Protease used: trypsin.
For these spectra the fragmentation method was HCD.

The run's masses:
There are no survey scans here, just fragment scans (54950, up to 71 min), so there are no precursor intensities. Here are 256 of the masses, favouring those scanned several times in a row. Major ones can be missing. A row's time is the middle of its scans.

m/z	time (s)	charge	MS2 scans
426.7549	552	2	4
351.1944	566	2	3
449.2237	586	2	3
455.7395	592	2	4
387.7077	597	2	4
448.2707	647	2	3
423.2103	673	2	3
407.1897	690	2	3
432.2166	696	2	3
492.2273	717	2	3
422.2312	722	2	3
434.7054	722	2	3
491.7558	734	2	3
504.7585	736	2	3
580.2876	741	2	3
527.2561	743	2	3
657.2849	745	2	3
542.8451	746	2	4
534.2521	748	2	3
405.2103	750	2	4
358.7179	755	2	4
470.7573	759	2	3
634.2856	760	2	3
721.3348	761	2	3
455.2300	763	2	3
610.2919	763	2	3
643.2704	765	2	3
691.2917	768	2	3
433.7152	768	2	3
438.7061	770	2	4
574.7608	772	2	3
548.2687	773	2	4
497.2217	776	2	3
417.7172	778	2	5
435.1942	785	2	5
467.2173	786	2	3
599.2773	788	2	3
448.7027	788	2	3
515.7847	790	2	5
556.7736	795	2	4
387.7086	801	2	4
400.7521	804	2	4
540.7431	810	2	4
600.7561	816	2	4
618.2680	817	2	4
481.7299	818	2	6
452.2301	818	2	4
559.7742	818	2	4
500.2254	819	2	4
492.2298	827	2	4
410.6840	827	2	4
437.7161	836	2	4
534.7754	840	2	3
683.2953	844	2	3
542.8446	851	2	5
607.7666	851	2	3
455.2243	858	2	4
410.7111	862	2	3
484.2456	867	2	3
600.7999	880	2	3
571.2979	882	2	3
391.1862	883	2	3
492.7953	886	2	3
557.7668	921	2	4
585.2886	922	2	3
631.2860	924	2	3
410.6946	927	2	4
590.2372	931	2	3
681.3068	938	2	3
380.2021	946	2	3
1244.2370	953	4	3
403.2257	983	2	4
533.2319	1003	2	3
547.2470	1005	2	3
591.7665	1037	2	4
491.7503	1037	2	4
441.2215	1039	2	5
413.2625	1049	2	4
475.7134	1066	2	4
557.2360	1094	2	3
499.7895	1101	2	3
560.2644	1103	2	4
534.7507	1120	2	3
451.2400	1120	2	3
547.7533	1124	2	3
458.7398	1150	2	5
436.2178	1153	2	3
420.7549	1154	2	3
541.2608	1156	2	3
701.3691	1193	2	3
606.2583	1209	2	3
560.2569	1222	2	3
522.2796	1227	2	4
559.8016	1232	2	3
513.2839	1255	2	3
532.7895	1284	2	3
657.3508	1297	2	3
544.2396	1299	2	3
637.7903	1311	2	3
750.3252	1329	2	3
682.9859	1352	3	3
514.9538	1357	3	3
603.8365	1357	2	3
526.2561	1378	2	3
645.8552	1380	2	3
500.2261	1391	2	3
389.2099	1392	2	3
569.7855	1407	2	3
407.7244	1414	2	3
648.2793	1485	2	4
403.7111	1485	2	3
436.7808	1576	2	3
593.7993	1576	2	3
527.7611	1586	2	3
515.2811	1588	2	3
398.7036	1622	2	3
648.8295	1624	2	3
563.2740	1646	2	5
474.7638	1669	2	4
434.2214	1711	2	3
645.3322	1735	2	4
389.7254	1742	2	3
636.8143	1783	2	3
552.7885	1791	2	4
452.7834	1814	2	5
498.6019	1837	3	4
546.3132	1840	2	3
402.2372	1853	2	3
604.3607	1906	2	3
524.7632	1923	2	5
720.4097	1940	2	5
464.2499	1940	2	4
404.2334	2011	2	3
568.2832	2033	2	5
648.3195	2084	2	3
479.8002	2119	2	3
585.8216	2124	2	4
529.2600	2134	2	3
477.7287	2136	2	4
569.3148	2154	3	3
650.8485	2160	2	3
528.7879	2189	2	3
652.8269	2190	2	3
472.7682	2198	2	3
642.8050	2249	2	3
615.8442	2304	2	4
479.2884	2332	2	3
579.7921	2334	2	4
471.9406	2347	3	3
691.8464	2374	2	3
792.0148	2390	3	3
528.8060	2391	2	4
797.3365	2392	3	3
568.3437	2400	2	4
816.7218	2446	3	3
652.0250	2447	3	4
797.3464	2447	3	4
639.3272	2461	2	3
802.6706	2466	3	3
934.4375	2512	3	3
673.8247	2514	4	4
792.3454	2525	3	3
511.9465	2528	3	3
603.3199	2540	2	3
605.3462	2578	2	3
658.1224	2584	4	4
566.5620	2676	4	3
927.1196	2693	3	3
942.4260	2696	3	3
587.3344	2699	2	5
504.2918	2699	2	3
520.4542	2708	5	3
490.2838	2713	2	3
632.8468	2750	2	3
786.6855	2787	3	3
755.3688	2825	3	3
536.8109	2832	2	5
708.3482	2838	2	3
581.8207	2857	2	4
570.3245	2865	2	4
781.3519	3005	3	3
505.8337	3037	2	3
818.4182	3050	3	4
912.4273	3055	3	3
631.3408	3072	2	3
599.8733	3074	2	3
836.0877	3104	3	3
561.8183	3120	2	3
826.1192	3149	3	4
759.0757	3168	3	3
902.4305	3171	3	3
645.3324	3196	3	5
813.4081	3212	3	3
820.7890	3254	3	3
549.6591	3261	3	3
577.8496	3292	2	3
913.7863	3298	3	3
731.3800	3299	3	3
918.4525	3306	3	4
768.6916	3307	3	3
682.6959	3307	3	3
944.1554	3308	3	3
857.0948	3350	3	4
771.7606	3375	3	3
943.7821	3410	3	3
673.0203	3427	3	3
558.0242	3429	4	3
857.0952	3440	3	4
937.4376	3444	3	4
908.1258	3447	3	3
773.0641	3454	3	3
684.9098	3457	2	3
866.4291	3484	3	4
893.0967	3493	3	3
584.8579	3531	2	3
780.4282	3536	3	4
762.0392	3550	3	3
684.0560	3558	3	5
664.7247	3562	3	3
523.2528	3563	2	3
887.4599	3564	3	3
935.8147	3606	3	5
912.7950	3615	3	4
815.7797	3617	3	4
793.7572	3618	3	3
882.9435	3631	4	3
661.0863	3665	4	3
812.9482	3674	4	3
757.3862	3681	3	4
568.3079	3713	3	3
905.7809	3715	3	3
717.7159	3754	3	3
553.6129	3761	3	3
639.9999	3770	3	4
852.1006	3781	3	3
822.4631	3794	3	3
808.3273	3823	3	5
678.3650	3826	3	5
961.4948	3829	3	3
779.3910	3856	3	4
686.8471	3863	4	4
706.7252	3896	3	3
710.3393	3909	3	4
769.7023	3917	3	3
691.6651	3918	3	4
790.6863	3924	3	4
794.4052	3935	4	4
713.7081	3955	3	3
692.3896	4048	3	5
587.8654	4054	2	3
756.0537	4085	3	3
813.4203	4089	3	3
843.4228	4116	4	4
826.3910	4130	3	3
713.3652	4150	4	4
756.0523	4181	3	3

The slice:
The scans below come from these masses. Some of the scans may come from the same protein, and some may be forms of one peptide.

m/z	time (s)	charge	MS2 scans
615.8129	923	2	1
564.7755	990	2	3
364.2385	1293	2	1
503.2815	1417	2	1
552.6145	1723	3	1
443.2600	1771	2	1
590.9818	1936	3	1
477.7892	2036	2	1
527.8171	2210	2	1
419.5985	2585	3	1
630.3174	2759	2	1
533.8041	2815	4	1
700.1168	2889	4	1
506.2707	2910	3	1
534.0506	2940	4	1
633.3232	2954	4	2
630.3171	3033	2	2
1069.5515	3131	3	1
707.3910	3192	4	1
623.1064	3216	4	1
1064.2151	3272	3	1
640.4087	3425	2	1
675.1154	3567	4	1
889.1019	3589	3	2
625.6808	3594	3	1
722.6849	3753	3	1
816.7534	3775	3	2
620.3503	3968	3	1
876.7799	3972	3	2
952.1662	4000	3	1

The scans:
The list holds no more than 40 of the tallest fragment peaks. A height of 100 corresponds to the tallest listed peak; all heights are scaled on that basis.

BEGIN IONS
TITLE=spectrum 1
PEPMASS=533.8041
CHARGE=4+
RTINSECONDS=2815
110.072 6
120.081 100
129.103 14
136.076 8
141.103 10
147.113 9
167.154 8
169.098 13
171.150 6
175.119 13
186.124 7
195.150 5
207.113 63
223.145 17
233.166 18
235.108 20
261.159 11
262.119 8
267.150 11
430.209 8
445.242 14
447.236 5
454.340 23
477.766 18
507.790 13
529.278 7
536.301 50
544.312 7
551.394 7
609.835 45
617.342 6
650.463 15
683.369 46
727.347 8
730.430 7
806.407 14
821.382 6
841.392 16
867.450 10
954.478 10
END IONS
Candidates, best first:
#1 KLVLPVPAFNVINGGSHAGNK [90%]
Fragment matches:
imm. F 120.081
b4 454.340
y9 841.392
b6 650.463
y1-H2O 129.103
y2 261.159
y10 954.478
y1 147.113
y8 727.347
PAFN internal 430.209
b5 551.394
PAFNV internal 529.278
imm. H 110.072

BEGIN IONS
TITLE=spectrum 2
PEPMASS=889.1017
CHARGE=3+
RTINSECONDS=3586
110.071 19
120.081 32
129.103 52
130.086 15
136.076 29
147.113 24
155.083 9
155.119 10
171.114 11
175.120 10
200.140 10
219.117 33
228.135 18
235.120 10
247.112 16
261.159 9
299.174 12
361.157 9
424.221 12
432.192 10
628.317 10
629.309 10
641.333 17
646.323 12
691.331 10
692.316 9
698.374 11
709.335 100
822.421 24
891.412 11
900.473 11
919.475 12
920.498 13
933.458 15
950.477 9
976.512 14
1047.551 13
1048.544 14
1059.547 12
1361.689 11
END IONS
Candidates, best first:
#1 M[Oxidation]VNATLMNIADNPTNVQLPGMYNK [99%]
Fragment matches:
y6 709.335
y1-H2O 129.103
a2 219.117
imm. Y 136.076
y7 822.421
y1 147.113
NI internal 228.135
b2 247.112
y8-NH3 933.458
y1-NH3 130.086
y3 424.221
b6 646.323
NIA internal 299.174
b8 891.412
y12 1361.689
NI-CO internal 200.140
b4 432.192
b6-H2O 628.317
y6-NH3 692.316
y8 950.477
PG internal 155.083
y2 261.159
b3 361.157

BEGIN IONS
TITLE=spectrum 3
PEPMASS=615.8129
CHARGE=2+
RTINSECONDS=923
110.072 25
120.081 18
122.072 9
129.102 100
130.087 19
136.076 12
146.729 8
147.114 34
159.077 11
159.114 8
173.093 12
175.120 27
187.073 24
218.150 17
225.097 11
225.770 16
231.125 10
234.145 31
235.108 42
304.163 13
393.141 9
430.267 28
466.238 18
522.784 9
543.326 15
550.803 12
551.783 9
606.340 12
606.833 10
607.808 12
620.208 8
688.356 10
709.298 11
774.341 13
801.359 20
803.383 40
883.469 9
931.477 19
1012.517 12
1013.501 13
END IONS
Candidates, best first:
#1 GELKDEEPVSK [99%]
Fragment matches:
y1-H2O 129.102
y7 803.383
y1 147.114
y2 234.145
y4 430.267
b2 187.073
b7 801.359
y1-NH3 130.087
y8 931.477
y8^2+ 466.238
a2 159.077
y6 688.356
y9^2+ 522.784

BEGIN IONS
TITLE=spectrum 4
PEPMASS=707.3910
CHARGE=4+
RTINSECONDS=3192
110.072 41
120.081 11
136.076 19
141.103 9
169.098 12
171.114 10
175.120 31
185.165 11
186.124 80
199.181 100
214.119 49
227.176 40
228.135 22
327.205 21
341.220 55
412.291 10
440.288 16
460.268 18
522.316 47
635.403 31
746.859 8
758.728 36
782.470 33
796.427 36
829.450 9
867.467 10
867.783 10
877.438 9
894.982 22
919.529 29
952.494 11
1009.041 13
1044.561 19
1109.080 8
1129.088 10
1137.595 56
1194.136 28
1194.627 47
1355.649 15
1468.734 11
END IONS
Candidates, best first:
#1 IINVIGEAIDERGPITTDHFLPIHR [90%]
Fragment matches:
a2 199.181
NV-CO internal 186.124
y20^2+ 1137.595
b3 341.220
NV internal 214.119
y4 522.316
y21^2+ 13C 1194.627
imm. H 110.072
b2 227.176
y20^3+ 758.728
y21^3+ 796.427
y6 782.470
y1 175.120
y5 635.403
y7 919.529
y21^2+ 1194.136
IN internal 228.135
y15^2+ 894.982
INV internal 327.205
y18^2+ 1044.561
y7^2+ 460.268
b4 440.288
y17^2+ 1009.041
y16^2+ 952.494
imm. F 120.081
a4 412.291
y23^3+ 867.467
IG internal 171.114
y20-NH3^2+ 1129.088
y22^3+ 829.450
y19^2+ 1109.080

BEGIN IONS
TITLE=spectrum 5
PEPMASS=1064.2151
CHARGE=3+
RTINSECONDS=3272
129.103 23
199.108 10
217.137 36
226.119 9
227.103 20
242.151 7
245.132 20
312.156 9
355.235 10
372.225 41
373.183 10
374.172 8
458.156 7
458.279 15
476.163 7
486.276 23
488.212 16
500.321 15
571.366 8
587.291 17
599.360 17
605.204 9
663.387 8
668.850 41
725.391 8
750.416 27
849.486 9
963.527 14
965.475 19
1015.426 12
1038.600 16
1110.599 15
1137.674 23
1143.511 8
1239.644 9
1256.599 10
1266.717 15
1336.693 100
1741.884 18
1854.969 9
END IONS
Candidates, best first:
#1 MLAGLLKPDVVEGSDTDIPEFNVSYKPQK [99%]
Fragment matches:
y11 1336.693
y11^2+ 668.850
y3 372.225
a2 217.137
y6 750.416
b11 1137.674
y1-H2O 129.103
b5 486.276
b2 245.132
PE internal 227.103
b17 1741.884
b6 599.360
PEFN internal 488.212
b10 1038.600
b12 1266.717
a5 458.279
y4 500.321
y9 1110.599
y8 963.527
PE-CO internal 199.108
LAGL internal 355.235
PQ internal 226.119
y10 1239.644
b18 1854.969
y7 849.486
PDV internal 312.156
PEF internal 374.172
y12^2+ 725.391
a6 571.366
y5 663.387
y4-NH3^2+ 242.151

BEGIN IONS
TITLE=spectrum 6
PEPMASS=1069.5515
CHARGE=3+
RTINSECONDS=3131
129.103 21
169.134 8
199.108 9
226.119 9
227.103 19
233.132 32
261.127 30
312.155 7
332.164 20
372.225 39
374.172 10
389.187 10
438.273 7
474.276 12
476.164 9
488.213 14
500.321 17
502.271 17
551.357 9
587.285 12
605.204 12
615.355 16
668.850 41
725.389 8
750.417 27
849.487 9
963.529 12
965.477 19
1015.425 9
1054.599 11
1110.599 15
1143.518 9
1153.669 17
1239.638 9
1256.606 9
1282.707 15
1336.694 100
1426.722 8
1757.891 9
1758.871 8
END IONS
Relative to scan 5, this peptide measures about 16.01 Da heavier. The peaks in common include that scan's y6, y7, y8, y9, y10, y11, y11^2+ and y12^2+. Shifted by that mass: scan 5's b6 to 615.355, b10 to 1054.599, b11 to 1153.669, b12 to 1282.707.
Candidates, best first:
#1 M[Oxidation]LAGLLKPDVVEGSDTDIPEFNVSYKPQK [99%]
Fragment matches:
y11 1336.694
y11^2+ 668.850
y3 372.225
a2 233.132
b2 261.127
y6 750.417
y1-H2O 129.103
b3 332.164
PE internal 227.103
y4 500.321
b11 1153.669
b5 502.271
b6 615.355
y9 1110.599
b12 1282.707
PEFN internal 488.213
a5 474.276
y8 963.529
PEFNV internal 587.285
b10 1054.599
PEF internal 374.172
b4 389.187
y7 849.487
PE-CO internal 199.108
b6-CH4SO 551.357
PQ internal 226.119
y10 1239.638
y12^2+ 725.389
PDV internal 312.155
b5-CH4SO 438.273

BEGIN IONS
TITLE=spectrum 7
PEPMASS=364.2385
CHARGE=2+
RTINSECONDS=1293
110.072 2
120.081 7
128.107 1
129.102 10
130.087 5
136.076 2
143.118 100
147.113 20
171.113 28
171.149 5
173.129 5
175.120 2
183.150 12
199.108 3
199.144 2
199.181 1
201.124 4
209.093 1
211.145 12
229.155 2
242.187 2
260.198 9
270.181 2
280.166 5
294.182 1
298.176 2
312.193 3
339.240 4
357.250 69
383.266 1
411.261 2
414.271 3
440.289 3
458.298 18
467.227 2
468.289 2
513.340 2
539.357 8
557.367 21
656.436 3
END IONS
Candidates, best first:
#1 AVVTPLK [99%]
Fragment matches:
a2 143.118
y3 357.250
b2 171.113
y5 557.367
y1 147.113
y4 458.298
PL-CO internal 183.150
PL internal 211.145
y1-H2O 129.102
y2 260.198
y5-H2O 539.357
y1-NH3 130.087
VV-CO internal 171.149
VT-CO internal 173.129
VTP-H2O internal 280.166
VT internal 201.124
y3-H2O 339.240
y6 656.436
y4-H2O 440.289
TP internal 199.108
TPL internal 312.193
b3 270.181
VV internal 199.144
VTP internal 298.176
a3 242.187
VTPL internal 411.261
TPL-H2O internal 294.182

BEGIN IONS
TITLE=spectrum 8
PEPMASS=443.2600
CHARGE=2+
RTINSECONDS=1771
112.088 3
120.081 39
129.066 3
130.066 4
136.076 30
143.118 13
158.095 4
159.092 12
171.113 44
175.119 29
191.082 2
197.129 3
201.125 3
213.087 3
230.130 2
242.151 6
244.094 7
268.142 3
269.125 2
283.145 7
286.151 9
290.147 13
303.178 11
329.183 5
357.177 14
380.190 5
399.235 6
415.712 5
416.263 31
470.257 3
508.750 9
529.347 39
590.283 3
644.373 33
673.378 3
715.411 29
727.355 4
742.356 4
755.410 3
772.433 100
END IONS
Candidates, best first:
#1 LGADIIQR [99%]
Fragment matches:
y7 772.433
b2 171.113
y4 529.347
y5 644.373
y3 416.263
y6 715.411
y1 175.119
b4 357.177
a2 143.118
y2 303.178
y2-NH3 286.151
GAD internal 244.094
b3 242.151
y3-NH3 399.235
a4 329.183
y1-NH3 158.095
GA internal 129.066
y7-NH3 755.410
b5 470.257
imm. R-NH3 112.088

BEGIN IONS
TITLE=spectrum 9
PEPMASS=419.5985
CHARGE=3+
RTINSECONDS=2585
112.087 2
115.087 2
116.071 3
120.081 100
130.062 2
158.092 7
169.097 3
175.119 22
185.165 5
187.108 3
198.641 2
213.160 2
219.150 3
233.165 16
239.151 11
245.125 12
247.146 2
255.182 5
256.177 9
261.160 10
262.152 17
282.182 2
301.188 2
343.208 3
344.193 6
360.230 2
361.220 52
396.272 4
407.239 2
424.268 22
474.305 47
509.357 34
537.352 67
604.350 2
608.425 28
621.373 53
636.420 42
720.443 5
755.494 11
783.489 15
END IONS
Candidates, best first:
#1 VRPALVFLVSR [99%]
Fragment matches:
b2-NH3^2+ 120.081
b5 537.352
y5 621.373
y3 361.220
y4 474.305
b6 636.420
a5 509.357
a6 608.425
y1 175.119
b4 424.268
y2 262.152
FL-CO internal 233.165
b7 783.489
y2-NH3 245.125
a7 755.494
b2-NH3 239.151
FL internal 261.160
b2 256.177
y1-NH3 158.092
y3-NH3 344.193
y6 720.443
LV-CO internal 185.165
a4 396.272
VF-CO internal 219.150
y3-H2O 343.208
VS internal 187.108
PA internal 169.097
LV internal 213.160
imm. R-NH3 112.087
y5-NH3 604.350
b4-NH3 407.239
VF internal 247.146
PAL internal 282.182
LVF internal 360.230

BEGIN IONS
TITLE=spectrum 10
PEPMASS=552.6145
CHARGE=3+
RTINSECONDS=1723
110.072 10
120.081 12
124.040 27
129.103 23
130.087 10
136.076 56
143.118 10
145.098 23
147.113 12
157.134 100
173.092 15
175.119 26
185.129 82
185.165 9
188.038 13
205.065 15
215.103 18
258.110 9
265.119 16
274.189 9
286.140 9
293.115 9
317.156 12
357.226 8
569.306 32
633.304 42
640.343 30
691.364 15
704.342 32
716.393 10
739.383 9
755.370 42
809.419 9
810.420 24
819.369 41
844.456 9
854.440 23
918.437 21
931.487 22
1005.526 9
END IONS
Candidates, best first:
#1 GM[Oxidation]LAVYNSLTEEGKK [90%]
Fragment matches:
imm. Y 136.076
b6-H2O 633.304
b14^2+ 755.370
y1-H2O 129.103
b2 205.065
y6 691.364
y1 147.113
y1-NH3 130.087
y9 1005.526

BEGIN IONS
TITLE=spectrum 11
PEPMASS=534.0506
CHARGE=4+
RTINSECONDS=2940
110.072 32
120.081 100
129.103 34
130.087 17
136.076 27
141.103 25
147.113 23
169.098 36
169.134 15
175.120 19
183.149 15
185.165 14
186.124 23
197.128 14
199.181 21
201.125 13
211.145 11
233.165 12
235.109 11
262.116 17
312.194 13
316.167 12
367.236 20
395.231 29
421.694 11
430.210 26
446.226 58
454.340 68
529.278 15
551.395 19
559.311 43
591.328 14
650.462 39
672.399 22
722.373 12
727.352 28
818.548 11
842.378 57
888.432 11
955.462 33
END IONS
Compared with scan 1, the neutral mass is about 0.99 Da heavier. Recurring here: scan 1's b4, b5, b6, y1 and y8. Moved by the same mass: scan 1's y9 to 842.378, y10 to 955.462.
Candidates, best first:
#1 KLVLPVPAFNVIN[Deamidated]GGSHAGNK [90%]
Fragment matches:
imm. F 120.081
b4 454.340
y9 842.378
b6 650.462
PA internal 169.098
y1-H2O 129.103
y10 955.462
imm. H 110.072
y8 727.352
PAFN internal 430.210
PA-CO internal 141.103
y1 147.113
b5 551.395
y1-NH3 130.087
PAFNV internal 529.278
LP-CO internal 183.149
PV-CO internal 169.134
PV internal 197.128
PAF internal 316.167
LP internal 211.145
y9^2+ 421.694
b8 818.548

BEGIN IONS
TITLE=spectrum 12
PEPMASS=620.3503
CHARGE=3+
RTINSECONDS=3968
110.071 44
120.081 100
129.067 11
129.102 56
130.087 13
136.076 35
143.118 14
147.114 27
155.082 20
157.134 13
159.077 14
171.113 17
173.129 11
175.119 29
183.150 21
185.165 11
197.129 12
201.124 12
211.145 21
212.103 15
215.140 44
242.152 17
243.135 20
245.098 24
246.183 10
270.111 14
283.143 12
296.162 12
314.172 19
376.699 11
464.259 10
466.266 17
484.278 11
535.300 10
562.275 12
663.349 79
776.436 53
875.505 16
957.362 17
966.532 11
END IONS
Candidates, best first:
#1 ELALGLASQTVLGAASMVK [99%]
Fragment matches:
y7 663.349
y1-H2O 129.102
y8 776.436
a2 215.140
y1 147.114
b2 243.135
b3 314.172
b5-H2O 466.266
ALG internal 242.152
y9 875.505
y1-NH3 130.087
b3-H2O 296.162
b10-H2O 966.532
b5 484.278
y4 464.259
y2 246.183

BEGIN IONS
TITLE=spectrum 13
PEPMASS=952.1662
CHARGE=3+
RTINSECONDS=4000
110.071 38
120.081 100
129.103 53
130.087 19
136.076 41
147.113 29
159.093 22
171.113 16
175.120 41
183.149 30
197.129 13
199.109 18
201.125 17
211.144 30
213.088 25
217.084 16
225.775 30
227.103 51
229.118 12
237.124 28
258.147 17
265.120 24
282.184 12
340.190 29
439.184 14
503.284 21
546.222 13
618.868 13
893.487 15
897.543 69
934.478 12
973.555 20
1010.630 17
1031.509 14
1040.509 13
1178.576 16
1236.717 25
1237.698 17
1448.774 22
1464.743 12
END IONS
Candidates, best first:
#1 SEIM[Oxidation]SKPELFVEPDPELPLALLDQK [90%]
Fragment matches:
imm. F 120.081
y8 897.543
y1-H2O 129.103
y1 147.113
PEL internal 340.190
y11 1236.717
y4 503.284
y1-NH3 130.087
y2-NH3 258.147
y9 1010.630
b10 1178.576
b2 217.084
b9 1031.509
EPDP internal 439.184
b5-H2O 546.222
y11^2+ 618.868
PLA internal 282.184

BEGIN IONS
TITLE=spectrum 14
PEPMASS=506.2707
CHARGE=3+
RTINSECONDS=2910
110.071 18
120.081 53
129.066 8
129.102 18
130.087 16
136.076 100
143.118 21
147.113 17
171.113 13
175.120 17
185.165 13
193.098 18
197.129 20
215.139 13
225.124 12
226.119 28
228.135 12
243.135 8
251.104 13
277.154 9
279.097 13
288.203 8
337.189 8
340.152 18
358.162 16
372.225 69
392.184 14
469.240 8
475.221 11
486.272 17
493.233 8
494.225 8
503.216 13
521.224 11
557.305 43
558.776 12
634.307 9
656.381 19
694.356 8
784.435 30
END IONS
Candidates, best first:
#1 ELDYLVGAVANPQK [99%]
Fragment matches:
imm. Y 136.076
y3 372.225
y5 557.305
y8 784.435
PQ internal 226.119
AV-CO internal 143.118
y6 656.381
b3-H2O 340.152
y1-H2O 129.102
y1 147.113
y4 486.272
y1-NH3 130.087
b3 358.162
LDY internal 392.184
a2 215.139
DY-CO internal 251.104
AV internal 171.113
b4-H2O 503.216
DY internal 279.097
b2-H2O 225.124
VGA internal 228.135
b4 521.224
b5 634.307
YL internal 277.154
b2 243.135
y4-NH3 469.240
a4 493.233
GA internal 129.066

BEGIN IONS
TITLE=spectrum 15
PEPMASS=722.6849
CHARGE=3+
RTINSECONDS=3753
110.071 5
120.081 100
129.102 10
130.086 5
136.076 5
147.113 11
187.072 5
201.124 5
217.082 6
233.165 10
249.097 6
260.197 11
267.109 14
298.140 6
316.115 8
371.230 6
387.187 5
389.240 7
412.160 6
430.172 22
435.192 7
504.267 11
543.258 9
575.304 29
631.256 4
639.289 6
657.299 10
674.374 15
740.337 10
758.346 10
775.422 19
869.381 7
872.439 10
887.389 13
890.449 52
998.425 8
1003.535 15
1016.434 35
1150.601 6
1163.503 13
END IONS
Candidates, best first:
#1 EHYLNTEEFIDTVADELK [75%]
Fragment matches:
imm. F 120.081
y8 890.449
b8 1016.434
y5 575.304
b3 430.172
y7 775.422
y9 1003.535
y6 674.374
b2 267.109
b7 887.389
b9 1163.503
y2 260.197
y4 504.267
y1 147.113
b6 758.346
b6-H2O 740.337
y1-H2O 129.102
b5 657.299
y8-H2O 872.439
b4 543.258
b8-H2O 998.425
ADE internal 316.115
b7-H2O 869.381
y3 389.240
b7-H2O^2+ 435.192
b3-H2O 412.160
b2-H2O 249.097
DT internal 217.082
y3-H2O 371.230
b5-H2O 639.289
y10 1150.601
imm. Y 136.076
AD internal 187.072
y1-NH3 130.086
DTVA internal 387.187
imm. H 110.071
TV internal 201.124

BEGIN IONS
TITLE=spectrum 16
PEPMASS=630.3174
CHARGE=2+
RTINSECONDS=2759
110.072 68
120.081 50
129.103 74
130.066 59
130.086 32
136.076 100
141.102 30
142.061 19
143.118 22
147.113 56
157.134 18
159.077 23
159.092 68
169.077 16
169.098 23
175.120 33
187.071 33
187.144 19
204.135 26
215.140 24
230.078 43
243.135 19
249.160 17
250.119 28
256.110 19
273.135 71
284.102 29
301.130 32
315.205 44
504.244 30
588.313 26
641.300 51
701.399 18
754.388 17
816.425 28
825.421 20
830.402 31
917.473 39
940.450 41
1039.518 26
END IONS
Candidates, best first:
#1 DNLTDLAAEAAR [90%]
Fragment matches:
b2 230.078
y9 917.473
y1 175.120
y8 816.425
y6 588.313
y7 701.399
Further peaks fit a co-eluting peptide: NWNYTGLVDAIHNGEGK, charge 3, m/z 629.97; its peaks: y1 147.113, y2 204.135, b2 301.130, y5 504.244, y6 641.300, y7 754.388, y8 825.421, y9 940.450, y10 1039.518

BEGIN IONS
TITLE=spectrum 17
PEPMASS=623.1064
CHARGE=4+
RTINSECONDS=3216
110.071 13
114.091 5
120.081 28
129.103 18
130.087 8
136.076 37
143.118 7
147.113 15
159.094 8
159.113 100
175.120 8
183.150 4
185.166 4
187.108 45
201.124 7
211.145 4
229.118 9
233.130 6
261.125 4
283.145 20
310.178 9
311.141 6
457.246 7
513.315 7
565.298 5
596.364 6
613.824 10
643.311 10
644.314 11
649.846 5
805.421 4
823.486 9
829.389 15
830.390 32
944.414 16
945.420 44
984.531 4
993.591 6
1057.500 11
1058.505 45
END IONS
Candidates, best first:
#1 YFGLDKPGLHIGVVGLGGLGHVGVK [60%]
Fragment matches:
imm. Y 136.076
imm. F 120.081
a2 283.145
y1-H2O 129.103
y1 147.113
imm. H 110.071
y9 823.486
y1-NH3 130.087
b2 311.141
y11 993.591
y13^2+ 596.364
b12^2+ 649.846

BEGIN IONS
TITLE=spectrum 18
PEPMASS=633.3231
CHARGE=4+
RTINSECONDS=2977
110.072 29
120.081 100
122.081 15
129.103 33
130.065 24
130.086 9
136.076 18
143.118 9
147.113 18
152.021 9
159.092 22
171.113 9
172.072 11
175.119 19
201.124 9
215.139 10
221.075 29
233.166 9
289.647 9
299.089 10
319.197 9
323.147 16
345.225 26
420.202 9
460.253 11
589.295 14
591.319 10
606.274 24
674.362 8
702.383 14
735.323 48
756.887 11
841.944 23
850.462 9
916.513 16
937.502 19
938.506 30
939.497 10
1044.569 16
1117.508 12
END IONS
Candidates, best first:
#1 HAGGPWELGLTETHQTLIEN[Deamidated]GLR [99%]
Fragment matches:
b7 735.323
imm. H 110.072
y3 345.225
b6 606.274
y15^2+ 841.944
imm. W 159.092
y1 175.119
y8 916.513
y9 1044.569
b4 323.147
y5 589.295
y6 702.383
y13^2+ 756.887
y4 460.253
LT internal 215.139
y10^2+ 591.319
LG-CO internal 143.118
LG internal 171.113
b5 420.202

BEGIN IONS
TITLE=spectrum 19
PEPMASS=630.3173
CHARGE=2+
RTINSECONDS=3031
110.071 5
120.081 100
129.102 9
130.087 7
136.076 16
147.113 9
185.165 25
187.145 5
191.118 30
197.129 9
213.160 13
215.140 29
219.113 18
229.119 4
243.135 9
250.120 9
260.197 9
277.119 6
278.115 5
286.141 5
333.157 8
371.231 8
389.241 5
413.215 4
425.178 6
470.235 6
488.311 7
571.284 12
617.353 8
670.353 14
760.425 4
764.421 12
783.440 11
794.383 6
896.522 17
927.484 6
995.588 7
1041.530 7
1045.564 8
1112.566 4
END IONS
Candidates, best first:
#1 FANYFEVELK [99%]
Fragment matches:
imm. F 120.081
a2 191.118
b2 219.113
imm. Y 136.076
y6 764.421
y2 260.197
y1-H2O 129.102
NY-CO internal 250.120
y1 147.113
b3 333.157
y5 617.353
y3-H2O 371.231
y8 1041.530
y1-NH3 130.087
y4 488.311
y7 927.484
FE internal 277.119
NY internal 278.115
y3 389.241
EV internal 229.119
y9 1112.566
Further peaks fit a co-eluting peptide: ELLTTGNYVLLVTGHEK, charge 3, m/z 629.68; its peaks: b2 243.135, y3 413.215, y4 470.235, y5 571.284, y6 670.353, y7 783.440, y8 896.522, y9 995.588

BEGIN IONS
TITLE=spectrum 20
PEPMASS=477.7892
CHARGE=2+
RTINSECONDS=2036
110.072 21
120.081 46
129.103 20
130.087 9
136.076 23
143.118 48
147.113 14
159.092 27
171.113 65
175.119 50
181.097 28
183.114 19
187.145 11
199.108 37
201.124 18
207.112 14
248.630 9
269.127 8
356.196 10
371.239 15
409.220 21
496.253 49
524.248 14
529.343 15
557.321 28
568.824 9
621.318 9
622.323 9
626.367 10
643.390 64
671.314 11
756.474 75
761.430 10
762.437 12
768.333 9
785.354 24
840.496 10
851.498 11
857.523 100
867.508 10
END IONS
Candidates, best first:
#1 PTLNQLIR [99%]
Fragment matches:
y7 857.523
y6 756.474
a2 171.113
y5 643.390
y1 175.119
b2 199.108
b2-H2O 181.097
y4 529.343
LNQ internal 356.196
y5-NH3 626.367
y7-NH3 840.496
Further peaks fit a co-eluting peptide: GLNFDAYR, charge 2, m/z 478.23; its peaks: y3 409.220, y4 524.248, y5 671.314, y6 785.354

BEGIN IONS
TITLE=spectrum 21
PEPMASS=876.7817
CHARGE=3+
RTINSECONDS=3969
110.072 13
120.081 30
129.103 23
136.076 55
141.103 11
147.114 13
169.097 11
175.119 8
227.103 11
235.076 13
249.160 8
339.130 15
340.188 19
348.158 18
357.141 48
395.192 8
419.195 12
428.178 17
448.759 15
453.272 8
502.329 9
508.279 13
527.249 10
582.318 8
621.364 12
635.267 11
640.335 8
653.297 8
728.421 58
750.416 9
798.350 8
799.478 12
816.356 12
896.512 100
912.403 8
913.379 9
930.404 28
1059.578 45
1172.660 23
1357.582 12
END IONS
Candidates, best first:
#1 M[Oxidation]SIASFYNPGSDAVIYPAPQ[Deamidated]LLEK [85%]
Fragment matches:
y8 896.512
y6 728.421
imm. Y 136.076
PGSD internal 357.141
y9 1059.578
imm. F 120.081
b8 930.404
y1-H2O 129.103
y10 1172.660
PQ[Deamidated]L internal 340.188
b3 348.158
PGSDA internal 428.178
y8^2+ 448.759
b2 235.076
PAPQ[Deamidated]L internal 508.279
y1 147.114
b4 419.195
b13 1357.582
b7 816.356
PAPQ[Deamidated]LL internal 621.364
PA internal 169.097
PQ[Deamidated] internal 227.103
PA-CO internal 141.103
PGSDAV internal 527.249
b8-NH3 913.379
y4 502.329
b8-H2O 912.403
PAPQ[Deamidated] internal 395.192
PQ[Deamidated]LLE internal 582.318
PQ[Deamidated]LL internal 453.272
b6 653.297
b7-H2O 798.350

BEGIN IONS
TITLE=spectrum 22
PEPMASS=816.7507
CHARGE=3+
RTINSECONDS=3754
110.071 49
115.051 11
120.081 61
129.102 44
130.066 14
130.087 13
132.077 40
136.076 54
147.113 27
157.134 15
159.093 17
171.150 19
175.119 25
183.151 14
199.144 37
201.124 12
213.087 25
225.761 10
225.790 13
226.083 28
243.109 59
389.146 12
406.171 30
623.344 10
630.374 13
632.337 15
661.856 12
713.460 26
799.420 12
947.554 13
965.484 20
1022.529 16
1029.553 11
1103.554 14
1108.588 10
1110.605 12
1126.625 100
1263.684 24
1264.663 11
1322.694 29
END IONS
Candidates, best first:
#1 NQYLFWDAFHPTEAANIVVGR [90%]
Fragment matches:
y11 1126.625
imm. F 120.081
b2 243.109
imm. Y 136.076
imm. H 110.071
VV internal 199.144
b3 406.171
b2-NH3 226.083
y1 175.119
y12 1263.684
y17^2+ 965.484
VV-CO internal 171.150
imm. W 159.093
y12^2+ 632.337
y19^2+ 1103.554
b3-NH3 389.146
y10 1029.553
y12-H2O^2+ 623.344

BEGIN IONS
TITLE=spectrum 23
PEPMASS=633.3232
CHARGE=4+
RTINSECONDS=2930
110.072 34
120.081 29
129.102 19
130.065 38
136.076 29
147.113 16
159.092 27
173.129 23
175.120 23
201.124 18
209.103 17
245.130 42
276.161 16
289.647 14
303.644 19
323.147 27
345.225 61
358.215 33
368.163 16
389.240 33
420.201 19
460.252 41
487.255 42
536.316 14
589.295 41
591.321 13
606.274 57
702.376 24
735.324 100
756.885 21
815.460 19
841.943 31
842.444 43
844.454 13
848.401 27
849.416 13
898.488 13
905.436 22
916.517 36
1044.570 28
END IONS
Same precursor as scan 18. The peaks in common include scan 18's y4, y5, y6, y8, y9, y10^2+, y13^2+ and y15^2+.
Candidates, best first:
#1 HAGGPWELGLTETHQTLIEN[Deamidated]GLR [99%]
Fragment matches:
b7 735.324
y3 345.225
b6 606.274
y15^2+ 13C 842.444
y5 589.295
y4 460.252
y8 916.517
imm. H 110.072
y15^2+ 841.943
y9 1044.570
imm. W 159.092
b8 848.401
b4 323.147
y6 702.376
y1 175.120
b9 905.436
y13^2+ 756.885
b5 420.201
b6^2+ 303.644
y7 815.460
b2 209.103
b7^2+ 368.163
b16-H2O^2+ 849.416
y16^2+ 898.488
y10^2+ 591.321

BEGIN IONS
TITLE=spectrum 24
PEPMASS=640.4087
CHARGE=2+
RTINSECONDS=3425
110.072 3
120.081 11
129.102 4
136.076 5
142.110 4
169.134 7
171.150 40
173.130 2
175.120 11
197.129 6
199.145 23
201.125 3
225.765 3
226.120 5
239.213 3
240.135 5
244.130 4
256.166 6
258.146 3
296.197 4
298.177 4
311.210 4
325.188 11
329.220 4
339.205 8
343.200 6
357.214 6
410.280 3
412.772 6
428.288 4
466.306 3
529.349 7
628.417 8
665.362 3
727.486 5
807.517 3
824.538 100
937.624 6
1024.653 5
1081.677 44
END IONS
Candidates, best first:
#1 VVGSLPVVGLIAR [99%]
Fragment matches:
y8 824.538
y11 1081.677
a2 171.150
b2 199.145
b4-H2O 325.188
y1 175.120
y6 628.417
y5 529.349
PV-CO internal 169.134
y8^2+ 412.772
y9 937.624
b4 343.200
VGSL internal 357.214
b3 256.166
PV internal 197.129
GSL-H2O internal 240.135
VGS-H2O internal 226.120
y7 727.486
y10 1024.653
VGS internal 244.130
PVV internal 296.197
SLP internal 298.177
SL internal 201.125
GSL internal 258.146
PVVGL internal 466.306
y8-NH3 807.517
SL-CO internal 173.130

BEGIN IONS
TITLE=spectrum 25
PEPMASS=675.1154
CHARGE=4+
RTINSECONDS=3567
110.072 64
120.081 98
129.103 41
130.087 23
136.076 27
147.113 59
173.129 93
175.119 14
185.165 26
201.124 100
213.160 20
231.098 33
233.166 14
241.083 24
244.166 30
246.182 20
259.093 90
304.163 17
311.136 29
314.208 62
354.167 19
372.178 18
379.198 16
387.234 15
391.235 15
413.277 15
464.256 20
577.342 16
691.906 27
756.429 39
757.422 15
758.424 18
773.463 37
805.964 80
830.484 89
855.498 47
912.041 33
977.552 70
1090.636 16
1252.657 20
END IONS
Candidates, best first: none found

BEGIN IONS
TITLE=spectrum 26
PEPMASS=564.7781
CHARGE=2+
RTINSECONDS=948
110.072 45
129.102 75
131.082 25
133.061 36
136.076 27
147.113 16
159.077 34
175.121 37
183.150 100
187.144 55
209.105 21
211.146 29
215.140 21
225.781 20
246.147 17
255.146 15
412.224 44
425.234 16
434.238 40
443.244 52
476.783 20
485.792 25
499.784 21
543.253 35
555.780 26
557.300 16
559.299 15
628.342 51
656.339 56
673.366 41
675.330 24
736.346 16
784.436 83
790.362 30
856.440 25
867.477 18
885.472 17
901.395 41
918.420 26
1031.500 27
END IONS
Candidates, best first:
#1 PLQDAEEQAK [99%]
Fragment matches:
a2 183.150
y1-H2O 129.102
y8-NH3 901.395
y7 790.362
b2 211.146
y9 1031.500
y8 918.420
p-H2O^2+ 555.780
y6 675.330
y1 147.113

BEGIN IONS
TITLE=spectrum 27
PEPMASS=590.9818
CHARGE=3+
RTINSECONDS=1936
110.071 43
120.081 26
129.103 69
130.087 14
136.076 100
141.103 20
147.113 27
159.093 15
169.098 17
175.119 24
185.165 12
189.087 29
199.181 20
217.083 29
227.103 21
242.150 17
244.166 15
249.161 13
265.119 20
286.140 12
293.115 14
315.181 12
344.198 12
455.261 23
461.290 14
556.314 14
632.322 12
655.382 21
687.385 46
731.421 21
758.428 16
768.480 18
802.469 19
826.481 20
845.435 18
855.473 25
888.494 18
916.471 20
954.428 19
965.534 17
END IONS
Candidates, best first:
#1 LYAHFVNAPAPEWKK [99%]
Fragment matches:
imm. Y 136.076
y1-H2O 129.103
y5 687.385
imm. H 110.071
y1 147.113
imm. F 120.081
y7 855.473
PE internal 227.103
AP-CO internal 141.103
b8 916.471
b7 845.435
AP internal 169.098
y6 758.428
imm. W 159.093
y1-NH3 130.087
y3 461.290
a2 249.161
WK internal 315.181
b5 632.322
y5^2+ 344.198

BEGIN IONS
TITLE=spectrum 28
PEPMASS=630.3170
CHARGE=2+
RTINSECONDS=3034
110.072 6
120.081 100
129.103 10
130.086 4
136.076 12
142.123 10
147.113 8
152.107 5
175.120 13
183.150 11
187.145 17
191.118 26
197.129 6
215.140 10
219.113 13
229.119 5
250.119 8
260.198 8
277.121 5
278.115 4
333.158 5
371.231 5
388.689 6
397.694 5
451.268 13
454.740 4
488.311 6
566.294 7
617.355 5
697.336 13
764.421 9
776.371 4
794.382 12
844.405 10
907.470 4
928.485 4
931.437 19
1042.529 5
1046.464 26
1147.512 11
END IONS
The same precursor as scan 19 and at about the same time. Shared peaks include scan 19's b2, b3, y1, y2, y4, y5 and y6.
Candidates, best first:
#1 FANYFEVELK [99%]
Fragment matches:
imm. F 120.081
a2 191.118
b2 219.113
imm. Y 136.076
y1-H2O 129.103
y6 764.421
NY-CO internal 250.119
y1 147.113
y2 260.198
y4 488.311
b3 333.158
FE internal 277.121
y3-H2O 371.231
EV internal 229.119
y5 617.355
y1-NH3 130.086
NY internal 278.115

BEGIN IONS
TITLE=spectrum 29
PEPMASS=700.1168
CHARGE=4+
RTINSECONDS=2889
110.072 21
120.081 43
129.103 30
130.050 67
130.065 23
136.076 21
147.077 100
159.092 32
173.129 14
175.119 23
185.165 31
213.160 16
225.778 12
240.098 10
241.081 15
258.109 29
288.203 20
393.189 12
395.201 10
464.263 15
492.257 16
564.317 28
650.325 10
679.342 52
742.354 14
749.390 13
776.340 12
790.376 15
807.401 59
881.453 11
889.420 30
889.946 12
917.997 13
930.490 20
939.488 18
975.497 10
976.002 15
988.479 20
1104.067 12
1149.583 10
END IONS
Candidates, best first:
#1 VPASHVSAVDSSLRPSISSIQDFEIR [90%]
Fragment matches:
y6 807.401
y5 679.342
imm. F 120.081
y4 564.317
y1 175.119
imm. H 110.072
b19-H2O^2+ 930.490
y2 288.203
b19^2+ 939.488
b5 492.257
y6-NH3 790.376
a5 464.263
y17^2+ 13C 976.002
y16^2+ 917.997
b8 749.390
PASH internal 393.189
y20^2+ 1104.067
y6-H2O^2+ 395.201
y17^2+ 975.497

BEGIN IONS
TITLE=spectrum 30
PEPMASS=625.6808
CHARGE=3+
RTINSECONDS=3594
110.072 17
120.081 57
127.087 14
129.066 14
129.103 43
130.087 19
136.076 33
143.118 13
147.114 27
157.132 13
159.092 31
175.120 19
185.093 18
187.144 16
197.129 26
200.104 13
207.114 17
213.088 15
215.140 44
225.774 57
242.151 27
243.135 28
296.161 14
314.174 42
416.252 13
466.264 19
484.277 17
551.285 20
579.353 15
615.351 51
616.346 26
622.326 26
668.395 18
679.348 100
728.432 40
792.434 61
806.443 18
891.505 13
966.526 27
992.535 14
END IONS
Against scan 12, the neutral mass is about 15.99 Da heavier. The peaks in common include that scan's b2, b3, b5 and y1. Shifted by that mass: scan 12's y7 to 679.348, y8 to 792.434, y9 to 891.505.
Candidates, best first:
#1 ELALGLASQTVLGAASM[Oxidation]VK [99%]
Fragment matches:
y7 679.348
y8 792.434
y7-CH4SO 615.351
a2 215.140
y1-H2O 129.103
b3 314.174
y8-CH4SO 728.432
b2 243.135
ALG internal 242.151
b10-H2O 966.526
y1 147.114
y6 622.326
y5 551.285
y1-NH3 130.087
b5-H2O 466.264
b7 668.395
b5 484.277
b6-H2O 579.353
b3-H2O 296.161
GA internal 129.066
y9 891.505
GAA internal 200.104
y4-CH4SO 416.252

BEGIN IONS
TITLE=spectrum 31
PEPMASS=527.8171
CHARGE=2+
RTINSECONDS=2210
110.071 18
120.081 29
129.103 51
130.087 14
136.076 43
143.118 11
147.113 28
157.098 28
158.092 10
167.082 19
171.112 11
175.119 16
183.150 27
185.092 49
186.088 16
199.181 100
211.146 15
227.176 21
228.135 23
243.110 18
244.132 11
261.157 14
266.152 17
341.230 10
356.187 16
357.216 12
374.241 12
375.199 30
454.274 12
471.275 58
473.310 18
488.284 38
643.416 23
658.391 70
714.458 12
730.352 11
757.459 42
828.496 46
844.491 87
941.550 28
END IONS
Candidates, best first:
#1 IPSVGILNNK [99%]
Fragment matches:
y8 844.491
y6 658.391
y9^2+ 471.275
y1-H2O 129.103
PS internal 185.092
y7 757.459
y4 488.284
y3 375.199
VG internal 157.098
y9 941.550
y1 147.113
a2 183.150
LN internal 228.135
PS-H2O internal 167.082
b2 211.146
y2 261.157
y1-NH3 130.087
SVGI internal 357.216
GI internal 171.112
y2-NH3 244.132
GI-CO internal 143.118
Further peaks fit a co-eluting peptide: LINAGIVQVK, charge 2, m/z 527.83; its peaks: b2 227.176, y3 374.241, y4 473.310, y6 643.416, y7 714.458, y8 828.496

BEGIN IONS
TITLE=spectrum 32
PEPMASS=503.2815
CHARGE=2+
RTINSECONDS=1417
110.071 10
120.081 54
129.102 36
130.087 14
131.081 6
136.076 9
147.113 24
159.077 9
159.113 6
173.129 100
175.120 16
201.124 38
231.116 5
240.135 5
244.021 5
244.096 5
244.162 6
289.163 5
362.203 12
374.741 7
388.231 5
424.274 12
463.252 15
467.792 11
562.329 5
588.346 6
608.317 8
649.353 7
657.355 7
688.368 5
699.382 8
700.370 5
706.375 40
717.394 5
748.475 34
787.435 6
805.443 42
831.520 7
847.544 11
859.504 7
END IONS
Candidates, best first:
#1 SIVGSVTGGTK [99%]
Fragment matches:
a2 173.129
y9 805.443
y8 706.375
b2 201.124
y1-H2O 129.102
y1 147.113
y5 463.252
y1-NH3 130.087
y4 362.203
TG internal 159.077
y7 649.353
TG-CO internal 131.081
y9-H2O 787.435
y8-H2O 688.368

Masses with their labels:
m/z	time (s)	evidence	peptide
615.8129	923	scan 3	GELKDEEPVSK
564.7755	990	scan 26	PLQDAEEQAK
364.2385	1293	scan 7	AVVTPLK
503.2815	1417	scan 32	SIVGSVTGGTK
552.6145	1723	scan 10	GM[Oxidation]LAVYNSLTEEGKK
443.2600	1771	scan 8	LGADIIQR
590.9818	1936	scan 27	LYAHFVNAPAPEWKK
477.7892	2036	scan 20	PTLNQLIR
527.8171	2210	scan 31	IPSVGILNNK
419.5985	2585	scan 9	VRPALVFLVSR
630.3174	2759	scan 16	DNLTDLAAEAAR
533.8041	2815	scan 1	KLVLPVPAFNVINGGSHAGNK
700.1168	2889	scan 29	VPASHVSAVDSSLRPSISSIQDFEIR
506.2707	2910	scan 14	ELDYLVGAVANPQK
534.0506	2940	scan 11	KLVLPVPAFNVIN[Deamidated]GGSHAGNK
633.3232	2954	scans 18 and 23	HAGGPWELGLTETHQTLIEN[Deamidated]GLR
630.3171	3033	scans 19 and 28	FANYFEVELK
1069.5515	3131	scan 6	M[Oxidation]LAGLLKPDVVEGSDTDIPEFNVSYKPQK
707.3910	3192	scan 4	IINVIGEAIDERGPITTDHFLPIHR
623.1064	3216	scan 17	YFGLDKPGLHIGVVGLGGLGHVGVK (uncertain)
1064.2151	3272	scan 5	MLAGLLKPDVVEGSDTDIPEFNVSYKPQK
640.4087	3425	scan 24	VVGSLPVVGLIAR
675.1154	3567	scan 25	unknown
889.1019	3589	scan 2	M[Oxidation]VNATLMNIADNPTNVQLPGMYNK
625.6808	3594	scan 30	ELALGLASQTVLGAASM[Oxidation]VK
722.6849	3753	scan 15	EHYLNTEEFIDTVADELK (uncertain)
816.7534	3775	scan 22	NQYLFWDAFHPTEAANIVVGR
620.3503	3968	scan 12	ELALGLASQTVLGAASMVK
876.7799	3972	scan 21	M[Oxidation]SIASFYNPGSDAVIYPAPQ[Deamidated]LLEK
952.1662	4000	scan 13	SEIM[Oxidation]SKPELFVEPDPELPLALLDQK